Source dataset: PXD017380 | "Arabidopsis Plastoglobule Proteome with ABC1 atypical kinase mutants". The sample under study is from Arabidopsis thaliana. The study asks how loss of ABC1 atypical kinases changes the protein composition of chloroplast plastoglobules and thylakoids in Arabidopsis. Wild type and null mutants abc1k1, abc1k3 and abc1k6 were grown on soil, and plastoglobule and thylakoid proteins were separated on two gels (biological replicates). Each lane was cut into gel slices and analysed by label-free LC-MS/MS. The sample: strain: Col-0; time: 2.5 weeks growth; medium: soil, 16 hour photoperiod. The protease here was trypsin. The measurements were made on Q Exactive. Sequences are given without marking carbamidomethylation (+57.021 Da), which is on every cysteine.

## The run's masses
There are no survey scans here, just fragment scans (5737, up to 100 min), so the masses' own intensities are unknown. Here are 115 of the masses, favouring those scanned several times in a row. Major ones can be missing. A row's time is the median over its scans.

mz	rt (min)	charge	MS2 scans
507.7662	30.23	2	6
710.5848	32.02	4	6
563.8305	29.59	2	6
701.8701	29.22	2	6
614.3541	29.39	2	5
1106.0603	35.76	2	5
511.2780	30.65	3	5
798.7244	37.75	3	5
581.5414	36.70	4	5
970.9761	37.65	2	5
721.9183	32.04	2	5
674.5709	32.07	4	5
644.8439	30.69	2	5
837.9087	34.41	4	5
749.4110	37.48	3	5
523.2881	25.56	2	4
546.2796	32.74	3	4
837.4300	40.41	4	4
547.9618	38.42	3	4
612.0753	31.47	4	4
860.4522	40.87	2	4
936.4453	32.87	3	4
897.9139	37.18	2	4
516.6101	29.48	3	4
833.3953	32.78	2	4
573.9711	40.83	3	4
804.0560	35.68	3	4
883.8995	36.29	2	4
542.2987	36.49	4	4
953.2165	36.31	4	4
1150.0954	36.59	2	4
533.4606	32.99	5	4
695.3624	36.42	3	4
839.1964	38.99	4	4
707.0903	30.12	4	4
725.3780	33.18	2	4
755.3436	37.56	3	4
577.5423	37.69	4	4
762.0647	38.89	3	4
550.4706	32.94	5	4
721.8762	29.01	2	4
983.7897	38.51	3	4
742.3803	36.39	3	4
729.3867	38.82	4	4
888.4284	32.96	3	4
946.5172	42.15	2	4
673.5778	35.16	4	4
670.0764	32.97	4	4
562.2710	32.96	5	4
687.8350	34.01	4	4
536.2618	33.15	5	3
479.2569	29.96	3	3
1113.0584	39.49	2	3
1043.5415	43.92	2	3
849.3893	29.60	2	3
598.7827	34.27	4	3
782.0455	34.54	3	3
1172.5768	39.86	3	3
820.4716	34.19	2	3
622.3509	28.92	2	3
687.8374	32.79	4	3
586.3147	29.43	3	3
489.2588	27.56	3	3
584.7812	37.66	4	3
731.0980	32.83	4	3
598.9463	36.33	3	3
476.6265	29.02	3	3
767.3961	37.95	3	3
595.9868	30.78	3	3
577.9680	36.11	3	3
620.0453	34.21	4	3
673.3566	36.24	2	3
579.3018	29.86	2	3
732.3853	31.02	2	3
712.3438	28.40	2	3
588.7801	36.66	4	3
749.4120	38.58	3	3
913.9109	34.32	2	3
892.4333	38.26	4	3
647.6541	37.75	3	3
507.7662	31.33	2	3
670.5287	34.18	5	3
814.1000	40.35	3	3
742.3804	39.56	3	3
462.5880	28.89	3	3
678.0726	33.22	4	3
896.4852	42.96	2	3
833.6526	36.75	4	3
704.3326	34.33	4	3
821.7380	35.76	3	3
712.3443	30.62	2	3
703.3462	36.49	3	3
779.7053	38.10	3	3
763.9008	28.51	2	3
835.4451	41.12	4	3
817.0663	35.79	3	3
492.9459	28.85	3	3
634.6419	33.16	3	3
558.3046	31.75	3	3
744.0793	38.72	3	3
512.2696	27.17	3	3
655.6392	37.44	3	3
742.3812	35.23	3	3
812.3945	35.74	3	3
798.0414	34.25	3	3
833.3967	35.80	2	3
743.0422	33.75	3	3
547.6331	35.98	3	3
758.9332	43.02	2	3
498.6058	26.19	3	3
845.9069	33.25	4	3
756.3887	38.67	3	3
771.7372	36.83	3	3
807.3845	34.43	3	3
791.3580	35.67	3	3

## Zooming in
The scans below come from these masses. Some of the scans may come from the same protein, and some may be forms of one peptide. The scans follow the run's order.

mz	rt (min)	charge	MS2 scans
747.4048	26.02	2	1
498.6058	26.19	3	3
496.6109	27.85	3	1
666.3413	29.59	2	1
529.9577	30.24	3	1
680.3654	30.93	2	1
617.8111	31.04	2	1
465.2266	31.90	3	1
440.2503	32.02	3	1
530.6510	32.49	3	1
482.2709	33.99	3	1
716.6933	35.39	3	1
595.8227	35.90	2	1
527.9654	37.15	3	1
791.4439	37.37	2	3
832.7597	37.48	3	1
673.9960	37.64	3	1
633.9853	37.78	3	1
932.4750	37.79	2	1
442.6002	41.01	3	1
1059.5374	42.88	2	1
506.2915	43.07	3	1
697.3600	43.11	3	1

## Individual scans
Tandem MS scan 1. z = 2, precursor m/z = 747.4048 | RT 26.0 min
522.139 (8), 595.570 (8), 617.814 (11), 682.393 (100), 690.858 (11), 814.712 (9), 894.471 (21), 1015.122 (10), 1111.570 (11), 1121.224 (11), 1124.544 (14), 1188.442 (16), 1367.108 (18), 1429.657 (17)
Ion assignments:
682.39  y6
894.47  y8
1124.54  y10
617.81  y11-18^2+
690.86  y12^2+
Interpretation: LKQETPDPPEALR
How sure: 90%
Competing matches: none
Protein: Presequence protease 1, chloroplastic/mitochondrial (PREP1, Q9LJL3)

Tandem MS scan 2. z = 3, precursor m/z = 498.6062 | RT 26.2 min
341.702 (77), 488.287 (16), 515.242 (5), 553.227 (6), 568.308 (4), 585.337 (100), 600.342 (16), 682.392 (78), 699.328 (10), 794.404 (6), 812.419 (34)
Ion assignments:
585.34  y5
682.39  y6
341.70  y6^2+
812.42  b7
488.29  y4
600.34  b5
794.40  b7-18
568.31  y5-17
Interpretation: LKQETPDPPEALR
How sure: 90%
Competing matches: none
Protein: Presequence protease 1, chloroplastic/mitochondrial (PREP1, Q9LJL3)

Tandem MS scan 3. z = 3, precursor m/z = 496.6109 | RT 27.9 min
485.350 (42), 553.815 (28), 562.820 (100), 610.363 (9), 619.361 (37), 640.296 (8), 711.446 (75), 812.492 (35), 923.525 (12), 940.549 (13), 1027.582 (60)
Ion assignments:
562.82  y10^2+
711.45  y6
1027.58  y9
485.35  y4
619.36  y11^2+
812.49  y7
553.82  y10-18^2+
940.55  y8
923.53  y8-17
610.36  y11-18^2+
640.30  int PSQTPE
Interpretation: SYLPSQTPEPLKK
How sure: 99%
Competing matches: none
Protein: Lipoxygenase 2, chloroplastic (LOX2, P38418)

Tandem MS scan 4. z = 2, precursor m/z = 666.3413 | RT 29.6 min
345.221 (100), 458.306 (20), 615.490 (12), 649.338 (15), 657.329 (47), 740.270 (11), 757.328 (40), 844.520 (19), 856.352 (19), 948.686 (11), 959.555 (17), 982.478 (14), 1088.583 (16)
Ion assignments:
657.33  p-18^2+
458.31  y4
844.52  y8
856.35  b8-18
959.56  y9
1088.58  y10
Interpretation: QDEDSSIVIPTK
How sure: 90%
Competing matches: none
Protein: TSK-associating protein 1 (TSA1, F4ICX9)

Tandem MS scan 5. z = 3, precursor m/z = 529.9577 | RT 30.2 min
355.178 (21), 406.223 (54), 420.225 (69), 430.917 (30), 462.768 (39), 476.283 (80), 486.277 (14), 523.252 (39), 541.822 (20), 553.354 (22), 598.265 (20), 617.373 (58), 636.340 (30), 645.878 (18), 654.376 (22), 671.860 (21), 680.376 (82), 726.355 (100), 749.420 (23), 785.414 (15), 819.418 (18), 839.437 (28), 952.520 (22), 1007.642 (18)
Ion assignments: none
Interpretation: unknown

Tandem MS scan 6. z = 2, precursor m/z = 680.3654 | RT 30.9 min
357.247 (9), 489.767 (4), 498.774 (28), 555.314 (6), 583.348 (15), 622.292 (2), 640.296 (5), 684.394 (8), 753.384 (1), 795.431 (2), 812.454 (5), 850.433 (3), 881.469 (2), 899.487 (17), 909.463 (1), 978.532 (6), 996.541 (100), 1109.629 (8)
Compared with scan 3, the neutral mass is about 128.09 Da lighter. Shifted by that mass: scan 3's y4 to 357.25 (y3 here), y6 to 583.35 (y5 here), y7 to 684.39 (y6 here), y8 to 812.45 (y7 here), y9 to 899.49 (y8 here).
Ion assignments:
996.54  y9
498.77  y9^2+
899.49  y8
583.35  y5
357.25  y3
684.39  y6
1109.63  y10
555.31  y10^2+
978.53  y9-18
812.45  y7
640.30  int PSQTPE
489.77  y9-18^2+
881.47  y8-18
795.43  y7-17
Interpretation: SYLPSQTPEPLK
How sure: 99%
Competing matches: none
Protein: Lipoxygenase 2, chloroplastic (LOX2, P38418)

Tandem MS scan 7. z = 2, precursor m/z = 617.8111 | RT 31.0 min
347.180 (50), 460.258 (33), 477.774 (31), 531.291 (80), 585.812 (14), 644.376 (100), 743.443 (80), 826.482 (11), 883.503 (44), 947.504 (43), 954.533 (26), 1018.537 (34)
Ion assignments:
644.38  y6
531.29  y5
743.44  y7
883.50  y9-64
947.50  y9
1018.54  y10
460.26  y4
585.81  p-64^2+
826.48  y8-64
Interpretation: TDAGM[+15.9949]VLAIGDR
How sure: 99%
Competing matches: none
Protein: Glycine--tRNA ligase, chloroplastic/mitochondrial 2 (EDD1, Q8L785)

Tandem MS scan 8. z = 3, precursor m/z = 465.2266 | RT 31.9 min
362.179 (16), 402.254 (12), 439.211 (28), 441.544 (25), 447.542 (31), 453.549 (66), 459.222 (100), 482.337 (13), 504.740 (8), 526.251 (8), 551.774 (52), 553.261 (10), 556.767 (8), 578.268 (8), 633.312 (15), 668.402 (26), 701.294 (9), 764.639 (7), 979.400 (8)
Ion assignments:
459.22  p-18^3+
551.77  y8^2+
633.31  y9^2+
402.25  y3
553.26  b8^2+
578.27  b4-17
Interpretation: QYFRPEFLNR plus an aluminium ion in place of three protons (+23.958 Da), site not determined
How sure: 40%
Competing matches: none
Protein: Chaperone protein ClpC1, chloroplastic (CLPC1, Q9FI56) (or a close relative), if the peptide is right

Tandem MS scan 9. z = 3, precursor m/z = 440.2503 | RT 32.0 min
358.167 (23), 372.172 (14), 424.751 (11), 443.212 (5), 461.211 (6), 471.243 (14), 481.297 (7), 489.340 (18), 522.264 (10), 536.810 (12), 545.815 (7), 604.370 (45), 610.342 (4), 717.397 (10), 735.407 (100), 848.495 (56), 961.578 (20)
Ion assignments:
735.41  y6
848.50  y7
604.37  y5
358.17  b3
961.58  y8
489.34  y4
471.24  b4
536.81  y9-18^2+
424.75  y7^2+
717.40  y6-18
481.30  y8^2+
545.82  y9^2+
461.21  int IMDT
610.34  y10^2+
Interpretation: VEELIMDTLKK
How sure: 99%
Competing matches: none
Protein: Presequence protease 1, chloroplastic/mitochondrial (PREP1, Q9LJL3)

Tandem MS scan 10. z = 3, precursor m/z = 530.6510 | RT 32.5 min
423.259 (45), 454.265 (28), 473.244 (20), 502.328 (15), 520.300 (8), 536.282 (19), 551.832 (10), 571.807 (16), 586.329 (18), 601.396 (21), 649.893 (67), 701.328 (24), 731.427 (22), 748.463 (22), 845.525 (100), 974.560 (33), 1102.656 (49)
Ion assignments:
845.53  y7
649.89  y11^2+
1102.66  y9
423.26  y7^2+
974.56  y8
731.43  y12^2+
748.46  y6
601.40  y5
473.24  int EPFV
586.33  int PFVEL
502.33  y4
551.83  y9^2+
Interpretation: KYPVKEPFVELLK
How sure: 99%
Competing matches: none
Protein: Presequence protease 1, chloroplastic/mitochondrial (PREP1, Q9LJL3)

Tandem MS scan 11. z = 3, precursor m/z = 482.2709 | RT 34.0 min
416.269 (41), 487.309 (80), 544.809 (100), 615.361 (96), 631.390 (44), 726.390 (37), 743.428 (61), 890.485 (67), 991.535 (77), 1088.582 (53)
Ion assignments:
615.36  y5
991.54  y8
890.49  y7
743.43  y6
1088.58  y9
416.27  y3
726.39  y6-17
Interpretation: AVSVPTFQQAIQR
How sure: 99%
Competing matches: none
Protein: Glycine--tRNA ligase, chloroplastic/mitochondrial 2 (EDD1, Q8L785)

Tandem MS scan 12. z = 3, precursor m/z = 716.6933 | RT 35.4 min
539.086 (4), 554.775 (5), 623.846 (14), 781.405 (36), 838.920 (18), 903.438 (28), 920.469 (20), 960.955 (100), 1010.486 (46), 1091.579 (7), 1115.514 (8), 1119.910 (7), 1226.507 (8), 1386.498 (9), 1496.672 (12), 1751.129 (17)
Ion assignments:
960.96  y16^2+
1010.49  y17^2+
781.41  y13^2+
903.44  y15^2+
838.92  y14^2+
623.85  y11^2+
Interpretation: KVDEDWEGISSSLEEIRR
How sure: 90%
Competing matches: none
Protein: Presequence protease 1, chloroplastic/mitochondrial (PREP1, Q9LJL3)

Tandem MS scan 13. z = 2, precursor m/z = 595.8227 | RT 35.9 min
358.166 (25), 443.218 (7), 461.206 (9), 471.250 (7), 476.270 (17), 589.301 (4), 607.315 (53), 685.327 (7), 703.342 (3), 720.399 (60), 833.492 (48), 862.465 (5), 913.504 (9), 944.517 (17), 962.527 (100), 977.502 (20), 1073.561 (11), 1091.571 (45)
Compared with scan 9, the neutral mass is about 128.10 Da lighter. Recurring here: scan 9's b3 and b4. Shifted by that mass: scan 9's y5 to 476.27 (y4 here), y6 to 607.32 (y5 here), y7 to 720.40 (y6 here), y8 to 833.49 (y7 here).
Ion assignments:
962.53  y8
720.40  y6
607.32  y5
833.49  y7
1091.57  y9
358.17  b3
944.52  y8-18
476.27  y4
1073.56  y9-18
461.21  int IMDT
471.25  b4
589.30  y5-18
Interpretation: VEELIMDTLK
How sure: 99%
Competing matches: none
Protein: Presequence protease 1, chloroplastic/mitochondrial (PREP1, Q9LJL3)

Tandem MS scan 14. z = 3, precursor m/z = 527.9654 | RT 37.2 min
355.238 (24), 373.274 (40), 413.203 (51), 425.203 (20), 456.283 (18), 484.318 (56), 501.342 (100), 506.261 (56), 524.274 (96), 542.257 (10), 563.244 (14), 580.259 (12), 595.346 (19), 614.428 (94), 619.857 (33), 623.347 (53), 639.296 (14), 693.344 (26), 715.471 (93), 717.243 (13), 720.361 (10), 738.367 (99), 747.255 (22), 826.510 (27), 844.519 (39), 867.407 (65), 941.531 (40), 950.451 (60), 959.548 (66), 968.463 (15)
Ion assignments:
501.34  y4
738.37  b7
524.27  b5
614.43  y5
715.47  y6
959.55  y8
867.41  b8
950.45  b9-18
484.32  y4-17
506.26  b5-18
623.35  b6
413.20  int PTVD
941.53  y8-18
373.27  y3
844.52  y7
619.86  y11-18^2+
826.51  y7-18
355.24  int IQI
425.20  int PEPT
595.35  a6
456.28  int TIQI
968.46  b9
720.36  b7-18
Interpretation: VPEPTVDETIQILK
How sure: 95%
Competing matches: none
Protein: Chaperone protein ClpC1, chloroplastic (CLPC1, Q9FI56)

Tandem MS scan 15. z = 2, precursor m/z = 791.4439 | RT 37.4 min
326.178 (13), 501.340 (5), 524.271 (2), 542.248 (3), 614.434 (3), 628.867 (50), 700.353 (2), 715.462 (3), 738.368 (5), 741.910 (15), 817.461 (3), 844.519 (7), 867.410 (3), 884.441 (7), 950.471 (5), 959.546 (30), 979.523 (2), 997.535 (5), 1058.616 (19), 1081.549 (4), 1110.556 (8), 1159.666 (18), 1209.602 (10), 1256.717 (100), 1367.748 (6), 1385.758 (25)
Same neutral mass as scan 14, in a different charge state and at about the same time. Shared peaks include that scan's b5, b7, b8, y4, y5, y6, y7 and y8.
Ion assignments:
1256.72  y11
628.87  y11^2+
959.55  y8
1385.76  y12
1058.62  y9
1159.67  y10
741.91  y13^2+
326.18  b3
1209.60  b11
844.52  y7
1367.75  y12-18
501.34  y4
738.37  b7
1081.55  b10
542.25  int PTVDE
867.41  b8
715.46  y6
614.43  y5
524.27  b5
Interpretation: VPEPTVDETIQILK
How sure: 99%
Competing matches: none
Protein: Chaperone protein ClpC1, chloroplastic (CLPC1, Q9FI56)

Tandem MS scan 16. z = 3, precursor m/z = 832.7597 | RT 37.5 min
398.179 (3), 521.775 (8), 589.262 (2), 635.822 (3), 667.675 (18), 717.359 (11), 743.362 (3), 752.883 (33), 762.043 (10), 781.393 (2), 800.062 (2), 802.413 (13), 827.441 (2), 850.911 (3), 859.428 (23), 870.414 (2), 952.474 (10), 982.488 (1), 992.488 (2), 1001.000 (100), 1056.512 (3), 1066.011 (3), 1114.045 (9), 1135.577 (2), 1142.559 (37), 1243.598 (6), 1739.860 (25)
Ion assignments:
1001.00  y17^2+
1142.56  y20^2+
752.88  y13^2+
859.43  y15^2+
802.41  y14^2+
717.36  y12^2+
762.04  y20^3+
952.47  y16^2+
1114.05  y19^2+
521.78  y9^2+
850.91  y15-17^2+
635.82  y11^2+
1056.51  y18-18^2+
992.49  y17-17^2+
589.26  y5
Interpretation: VLGPEPWNVAYVEPSIRPDDSR
How sure: 99%
Competing matches: none
Protein: Glycine--tRNA ligase, chloroplastic/mitochondrial 2 (EDD1, Q8L785)

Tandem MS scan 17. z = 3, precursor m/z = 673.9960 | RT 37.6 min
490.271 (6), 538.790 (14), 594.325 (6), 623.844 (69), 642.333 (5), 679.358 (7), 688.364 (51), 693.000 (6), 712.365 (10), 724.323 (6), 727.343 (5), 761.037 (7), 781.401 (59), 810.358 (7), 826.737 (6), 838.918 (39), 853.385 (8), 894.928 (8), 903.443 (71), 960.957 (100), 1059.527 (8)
Against scan 12, this peptide measures about 128.09 Da lighter. Recurring here: scan 12's y11^2+, y13^2+, y14^2+, y15^2+ and y16^2+.
Ion assignments:
960.96  y16^2+
903.44  y15^2+
623.84  y11^2+
781.40  y13^2+
688.36  y12^2+
838.92  y14^2+
538.79  y9^2+
894.93  y15-17^2+
679.36  y12-18^2+
Interpretation: VDEDWEGISSSLEEIRR
How sure: 90%
Competing matches: none
Protein: Presequence protease 1, chloroplastic/mitochondrial (PREP1, Q9LJL3)

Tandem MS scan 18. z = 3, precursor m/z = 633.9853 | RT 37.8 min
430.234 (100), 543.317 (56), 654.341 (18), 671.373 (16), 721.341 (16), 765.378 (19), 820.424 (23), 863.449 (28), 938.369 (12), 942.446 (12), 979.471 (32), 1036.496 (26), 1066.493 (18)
Ion assignments:
430.23  y4
543.32  y5
979.47  b10
1036.50  y9
765.38  b8
1066.49  b11
654.34  y6-17
671.37  y6
Interpretation: AIIGTIGDVDSYQLPDAK, carrying an aluminium ion in place of three protons (+23.958 Da) at an undetermined site
How sure: 40%
Competing matches: none
Protein: Presequence protease 1, chloroplastic/mitochondrial (PREP1, Q9LJL3) (or a close relative), if the peptide is right

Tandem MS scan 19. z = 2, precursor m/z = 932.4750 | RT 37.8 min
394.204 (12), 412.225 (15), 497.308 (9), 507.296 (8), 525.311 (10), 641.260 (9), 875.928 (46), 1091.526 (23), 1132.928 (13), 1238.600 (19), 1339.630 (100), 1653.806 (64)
Ion assignments:
1339.63  y11
1653.81  y15
875.93  y16^2+
1091.53  y9
1238.60  y10
412.23  b5
394.20  b5-18
525.31  b6
507.30  b6-18
Interpretation: LPGGSITFTCE[+14.0157]SWVAPK
How sure: 20%
Competing matches: LPGGSLTFTCE[+14.0157]SWVAPK - 20%
Protein: Lipoxygenase 2, chloroplastic (LOX2, P38418), if the peptide is right

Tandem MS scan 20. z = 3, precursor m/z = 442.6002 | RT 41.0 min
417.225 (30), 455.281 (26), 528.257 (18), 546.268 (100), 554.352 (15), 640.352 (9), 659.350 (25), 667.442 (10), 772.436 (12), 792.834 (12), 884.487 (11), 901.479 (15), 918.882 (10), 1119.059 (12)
Ion assignments:
546.27  y4
417.23  y3
659.35  y5
528.26  y4-18
901.48  y7
772.44  y6
667.44  b6
Interpretation: VLVLELLENQR
How sure: 99%
Competing matches: none
Protein: Glycine--tRNA ligase, chloroplastic/mitochondrial 2 (EDD1, Q8L785)

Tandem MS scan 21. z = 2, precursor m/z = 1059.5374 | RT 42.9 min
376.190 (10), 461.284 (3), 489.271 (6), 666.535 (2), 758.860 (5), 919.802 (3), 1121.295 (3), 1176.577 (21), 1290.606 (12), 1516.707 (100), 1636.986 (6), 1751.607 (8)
Ion assignments:
1516.71  y14
1176.58  y11
1290.61  y12
376.19  b3
489.27  b4
758.86  y14^2+
Interpretation: FLDLLPENPSGGLVTW[+31.9898]DGR
How sure: 35%
Competing matches: none
Protein: Presequence protease 1, chloroplastic/mitochondrial (PREP1, Q9LJL3), if the peptide is right

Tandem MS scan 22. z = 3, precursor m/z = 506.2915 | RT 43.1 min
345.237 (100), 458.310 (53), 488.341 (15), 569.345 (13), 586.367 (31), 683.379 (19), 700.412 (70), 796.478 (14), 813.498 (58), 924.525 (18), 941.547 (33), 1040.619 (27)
Ion assignments:
700.41  y6
813.50  y7
458.31  y4
941.55  y8
586.37  y5
1040.62  y9
683.38  y6-17
924.53  y8-17
796.48  y7-17
569.35  y5-17
Interpretation: DLTFVQLNQLIGR
How sure: 99%
Competing matches: none
Protein: Presequence protease 1, chloroplastic/mitochondrial (PREP1, Q9LJL3) (or a close relative)

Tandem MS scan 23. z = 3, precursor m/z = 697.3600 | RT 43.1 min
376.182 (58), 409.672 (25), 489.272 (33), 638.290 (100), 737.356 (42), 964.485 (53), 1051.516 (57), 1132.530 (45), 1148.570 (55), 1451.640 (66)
Ion assignments:
638.29  y5
376.18  b3
1051.52  y10
1148.57  y11
964.49  y9
737.36  y6
489.27  b4
Interpretation: FLDLLPENPSGGLVTW[+3.9949]DGR
How sure: 35%
Competing matches: none
Protein: Presequence protease 1, chloroplastic/mitochondrial (PREP1, Q9LJL3), if the peptide is right

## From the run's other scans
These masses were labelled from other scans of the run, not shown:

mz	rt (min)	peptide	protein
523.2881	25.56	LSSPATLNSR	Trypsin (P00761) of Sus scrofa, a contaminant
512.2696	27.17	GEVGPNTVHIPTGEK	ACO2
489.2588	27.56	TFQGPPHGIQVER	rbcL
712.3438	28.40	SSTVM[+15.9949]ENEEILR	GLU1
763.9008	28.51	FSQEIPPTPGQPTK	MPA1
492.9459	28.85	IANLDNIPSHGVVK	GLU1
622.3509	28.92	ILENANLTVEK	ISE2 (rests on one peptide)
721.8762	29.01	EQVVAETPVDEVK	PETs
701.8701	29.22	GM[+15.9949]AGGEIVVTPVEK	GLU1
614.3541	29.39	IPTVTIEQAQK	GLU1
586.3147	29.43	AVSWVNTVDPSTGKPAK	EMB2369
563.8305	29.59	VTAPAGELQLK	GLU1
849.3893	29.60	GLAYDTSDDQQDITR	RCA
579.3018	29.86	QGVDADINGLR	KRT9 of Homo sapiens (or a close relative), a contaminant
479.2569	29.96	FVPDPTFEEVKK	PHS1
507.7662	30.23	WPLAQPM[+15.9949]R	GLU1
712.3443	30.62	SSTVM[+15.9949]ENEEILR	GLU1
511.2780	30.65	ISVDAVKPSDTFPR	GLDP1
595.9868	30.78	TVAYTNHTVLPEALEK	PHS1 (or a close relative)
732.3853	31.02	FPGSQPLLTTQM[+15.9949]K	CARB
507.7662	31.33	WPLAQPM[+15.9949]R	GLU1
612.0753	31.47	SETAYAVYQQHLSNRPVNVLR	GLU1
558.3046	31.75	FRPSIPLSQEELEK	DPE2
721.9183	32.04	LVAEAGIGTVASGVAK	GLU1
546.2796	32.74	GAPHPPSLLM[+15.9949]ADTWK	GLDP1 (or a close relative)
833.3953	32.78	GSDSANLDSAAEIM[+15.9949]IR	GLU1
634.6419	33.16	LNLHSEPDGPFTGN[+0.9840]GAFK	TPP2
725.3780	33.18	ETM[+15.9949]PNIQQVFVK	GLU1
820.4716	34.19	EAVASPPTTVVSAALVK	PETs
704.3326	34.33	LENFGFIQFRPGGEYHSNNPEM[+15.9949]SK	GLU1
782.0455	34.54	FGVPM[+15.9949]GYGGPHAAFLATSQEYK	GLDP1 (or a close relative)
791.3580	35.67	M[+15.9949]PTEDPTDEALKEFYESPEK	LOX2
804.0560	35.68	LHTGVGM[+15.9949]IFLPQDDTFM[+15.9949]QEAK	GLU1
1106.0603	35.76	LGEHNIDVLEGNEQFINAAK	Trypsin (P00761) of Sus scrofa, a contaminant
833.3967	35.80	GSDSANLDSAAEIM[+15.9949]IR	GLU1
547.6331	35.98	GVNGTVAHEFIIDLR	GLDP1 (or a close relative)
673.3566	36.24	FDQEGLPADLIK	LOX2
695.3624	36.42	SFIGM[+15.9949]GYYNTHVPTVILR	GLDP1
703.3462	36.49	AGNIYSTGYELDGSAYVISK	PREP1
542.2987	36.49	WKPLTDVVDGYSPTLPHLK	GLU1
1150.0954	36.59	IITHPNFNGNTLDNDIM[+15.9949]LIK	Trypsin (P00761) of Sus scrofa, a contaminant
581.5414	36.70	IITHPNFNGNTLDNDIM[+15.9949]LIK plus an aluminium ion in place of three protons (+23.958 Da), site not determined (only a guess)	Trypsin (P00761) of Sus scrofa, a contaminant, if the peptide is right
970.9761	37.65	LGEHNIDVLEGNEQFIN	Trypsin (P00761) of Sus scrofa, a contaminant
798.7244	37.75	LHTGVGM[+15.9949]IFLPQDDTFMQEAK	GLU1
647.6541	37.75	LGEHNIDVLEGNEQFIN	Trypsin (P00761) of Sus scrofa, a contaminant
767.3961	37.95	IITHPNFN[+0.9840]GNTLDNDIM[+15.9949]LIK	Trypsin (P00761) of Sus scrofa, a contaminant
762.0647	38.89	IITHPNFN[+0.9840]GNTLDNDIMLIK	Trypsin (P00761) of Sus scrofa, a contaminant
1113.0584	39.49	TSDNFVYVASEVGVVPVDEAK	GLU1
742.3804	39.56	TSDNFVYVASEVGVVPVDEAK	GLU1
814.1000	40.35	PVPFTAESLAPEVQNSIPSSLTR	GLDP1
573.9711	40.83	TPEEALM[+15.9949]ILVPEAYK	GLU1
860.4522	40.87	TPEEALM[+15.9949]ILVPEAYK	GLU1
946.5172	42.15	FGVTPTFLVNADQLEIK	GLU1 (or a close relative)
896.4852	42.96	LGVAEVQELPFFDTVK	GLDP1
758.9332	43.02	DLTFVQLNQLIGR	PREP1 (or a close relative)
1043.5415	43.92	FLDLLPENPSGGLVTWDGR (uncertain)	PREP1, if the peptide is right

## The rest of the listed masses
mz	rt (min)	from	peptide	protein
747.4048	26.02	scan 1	LKQETPDPPEALR	PREP1
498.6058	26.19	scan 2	LKQETPDPPEALR	PREP1
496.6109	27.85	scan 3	SYLPSQTPEPLKK	LOX2
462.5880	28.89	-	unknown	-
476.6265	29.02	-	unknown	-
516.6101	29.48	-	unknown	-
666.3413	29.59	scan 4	QDEDSSIVIPTK	TSA1
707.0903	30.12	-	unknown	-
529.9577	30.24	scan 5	unknown	-
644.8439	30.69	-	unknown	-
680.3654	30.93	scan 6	SYLPSQTPEPLK	LOX2
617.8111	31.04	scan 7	TDAGM[+15.9949]VLAIGDR	EDD1
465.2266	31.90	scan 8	QYFRPEFLNR and an aluminium ion in place of three protons (+23.958 Da), position not fixed by the fragments (only a guess)	CLPC1 (or a close relative), if the peptide is right
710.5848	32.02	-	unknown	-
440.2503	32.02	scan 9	VEELIMDTLKK	PREP1
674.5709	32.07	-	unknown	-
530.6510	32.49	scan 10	KYPVKEPFVELLK	PREP1
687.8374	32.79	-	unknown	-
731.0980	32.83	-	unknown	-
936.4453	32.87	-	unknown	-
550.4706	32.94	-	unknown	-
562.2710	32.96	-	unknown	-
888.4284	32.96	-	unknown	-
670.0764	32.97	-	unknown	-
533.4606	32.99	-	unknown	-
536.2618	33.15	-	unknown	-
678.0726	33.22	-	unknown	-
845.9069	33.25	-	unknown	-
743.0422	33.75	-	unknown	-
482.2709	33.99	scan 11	AVSVPTFQQAIQR	EDD1
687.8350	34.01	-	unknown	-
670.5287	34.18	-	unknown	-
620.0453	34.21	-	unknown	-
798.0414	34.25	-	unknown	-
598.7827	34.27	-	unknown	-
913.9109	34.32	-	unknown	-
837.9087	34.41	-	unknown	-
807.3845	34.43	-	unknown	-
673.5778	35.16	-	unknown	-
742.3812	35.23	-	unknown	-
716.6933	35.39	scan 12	KVDEDWEGISSSLEEIRR	PREP1
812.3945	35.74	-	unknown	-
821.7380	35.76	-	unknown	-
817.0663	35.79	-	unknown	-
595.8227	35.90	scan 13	VEELIMDTLK	PREP1
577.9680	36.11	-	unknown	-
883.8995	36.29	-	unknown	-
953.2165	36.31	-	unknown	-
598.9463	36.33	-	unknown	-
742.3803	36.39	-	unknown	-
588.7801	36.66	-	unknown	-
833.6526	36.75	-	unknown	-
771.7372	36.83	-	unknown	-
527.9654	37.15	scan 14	VPEPTVDETIQILK	CLPC1
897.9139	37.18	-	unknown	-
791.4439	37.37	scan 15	VPEPTVDETIQILK	CLPC1
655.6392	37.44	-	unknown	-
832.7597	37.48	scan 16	VLGPEPWNVAYVEPSIRPDDSR	EDD1
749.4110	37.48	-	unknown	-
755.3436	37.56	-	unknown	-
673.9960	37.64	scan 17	VDEDWEGISSSLEEIRR	PREP1
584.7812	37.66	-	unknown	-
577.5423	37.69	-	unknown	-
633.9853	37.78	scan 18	AIIGTIGDVDSYQLPDAK and an aluminium ion in place of three protons (+23.958 Da), position not fixed by the fragments (only a guess)	PREP1 (or a close relative), if the peptide is right
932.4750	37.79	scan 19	LPGGSITFTCE[+14.0157]SWVAPK (only a guess)	LOX2, if the peptide is right
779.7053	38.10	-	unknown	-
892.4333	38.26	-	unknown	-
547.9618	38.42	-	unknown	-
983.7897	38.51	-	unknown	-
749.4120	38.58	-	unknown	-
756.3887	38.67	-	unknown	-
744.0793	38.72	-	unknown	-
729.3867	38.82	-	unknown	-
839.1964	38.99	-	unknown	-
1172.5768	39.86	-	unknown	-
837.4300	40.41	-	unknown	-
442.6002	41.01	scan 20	VLVLELLENQR	EDD1
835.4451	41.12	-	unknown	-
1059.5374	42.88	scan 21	FLDLLPENPSGGLVTW[+31.9898]DGR (only a guess)	PREP1, if the peptide is right
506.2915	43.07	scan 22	DLTFVQLNQLIGR	PREP1 (or a close relative)
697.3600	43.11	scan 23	FLDLLPENPSGGLVTW[+3.9949]DGR (only a guess)	PREP1, if the peptide is right

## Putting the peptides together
- Scans 1, 2, 9, 10, 12, 13, 17 and 22: 7 peptides of Presequence protease 1, chloroplastic/mitochondrial (PREP1, Q9LJL3). These scans cover residues 174-186, 461-471, 608-620, 693-705 and 818-835 of its 1080 residues. 1 of the peptides could also come from a close relative. Scans 18, 21 and 23 may belong here too.
- Scans 3 and 6: 2 peptides of Lipoxygenase 2, chloroplastic (LOX2, P38418). These scans cover residues 202-214 of its 896 residues. Scan 19 may belong here too.
- Scans 7, 11, 16 and 20: 4 peptides of Glycine--tRNA ligase, chloroplastic/mitochondrial 2 (EDD1, Q8L785). These scans cover residues 67-79, 112-133, 409-419 and 826-837 of its 1067 residues.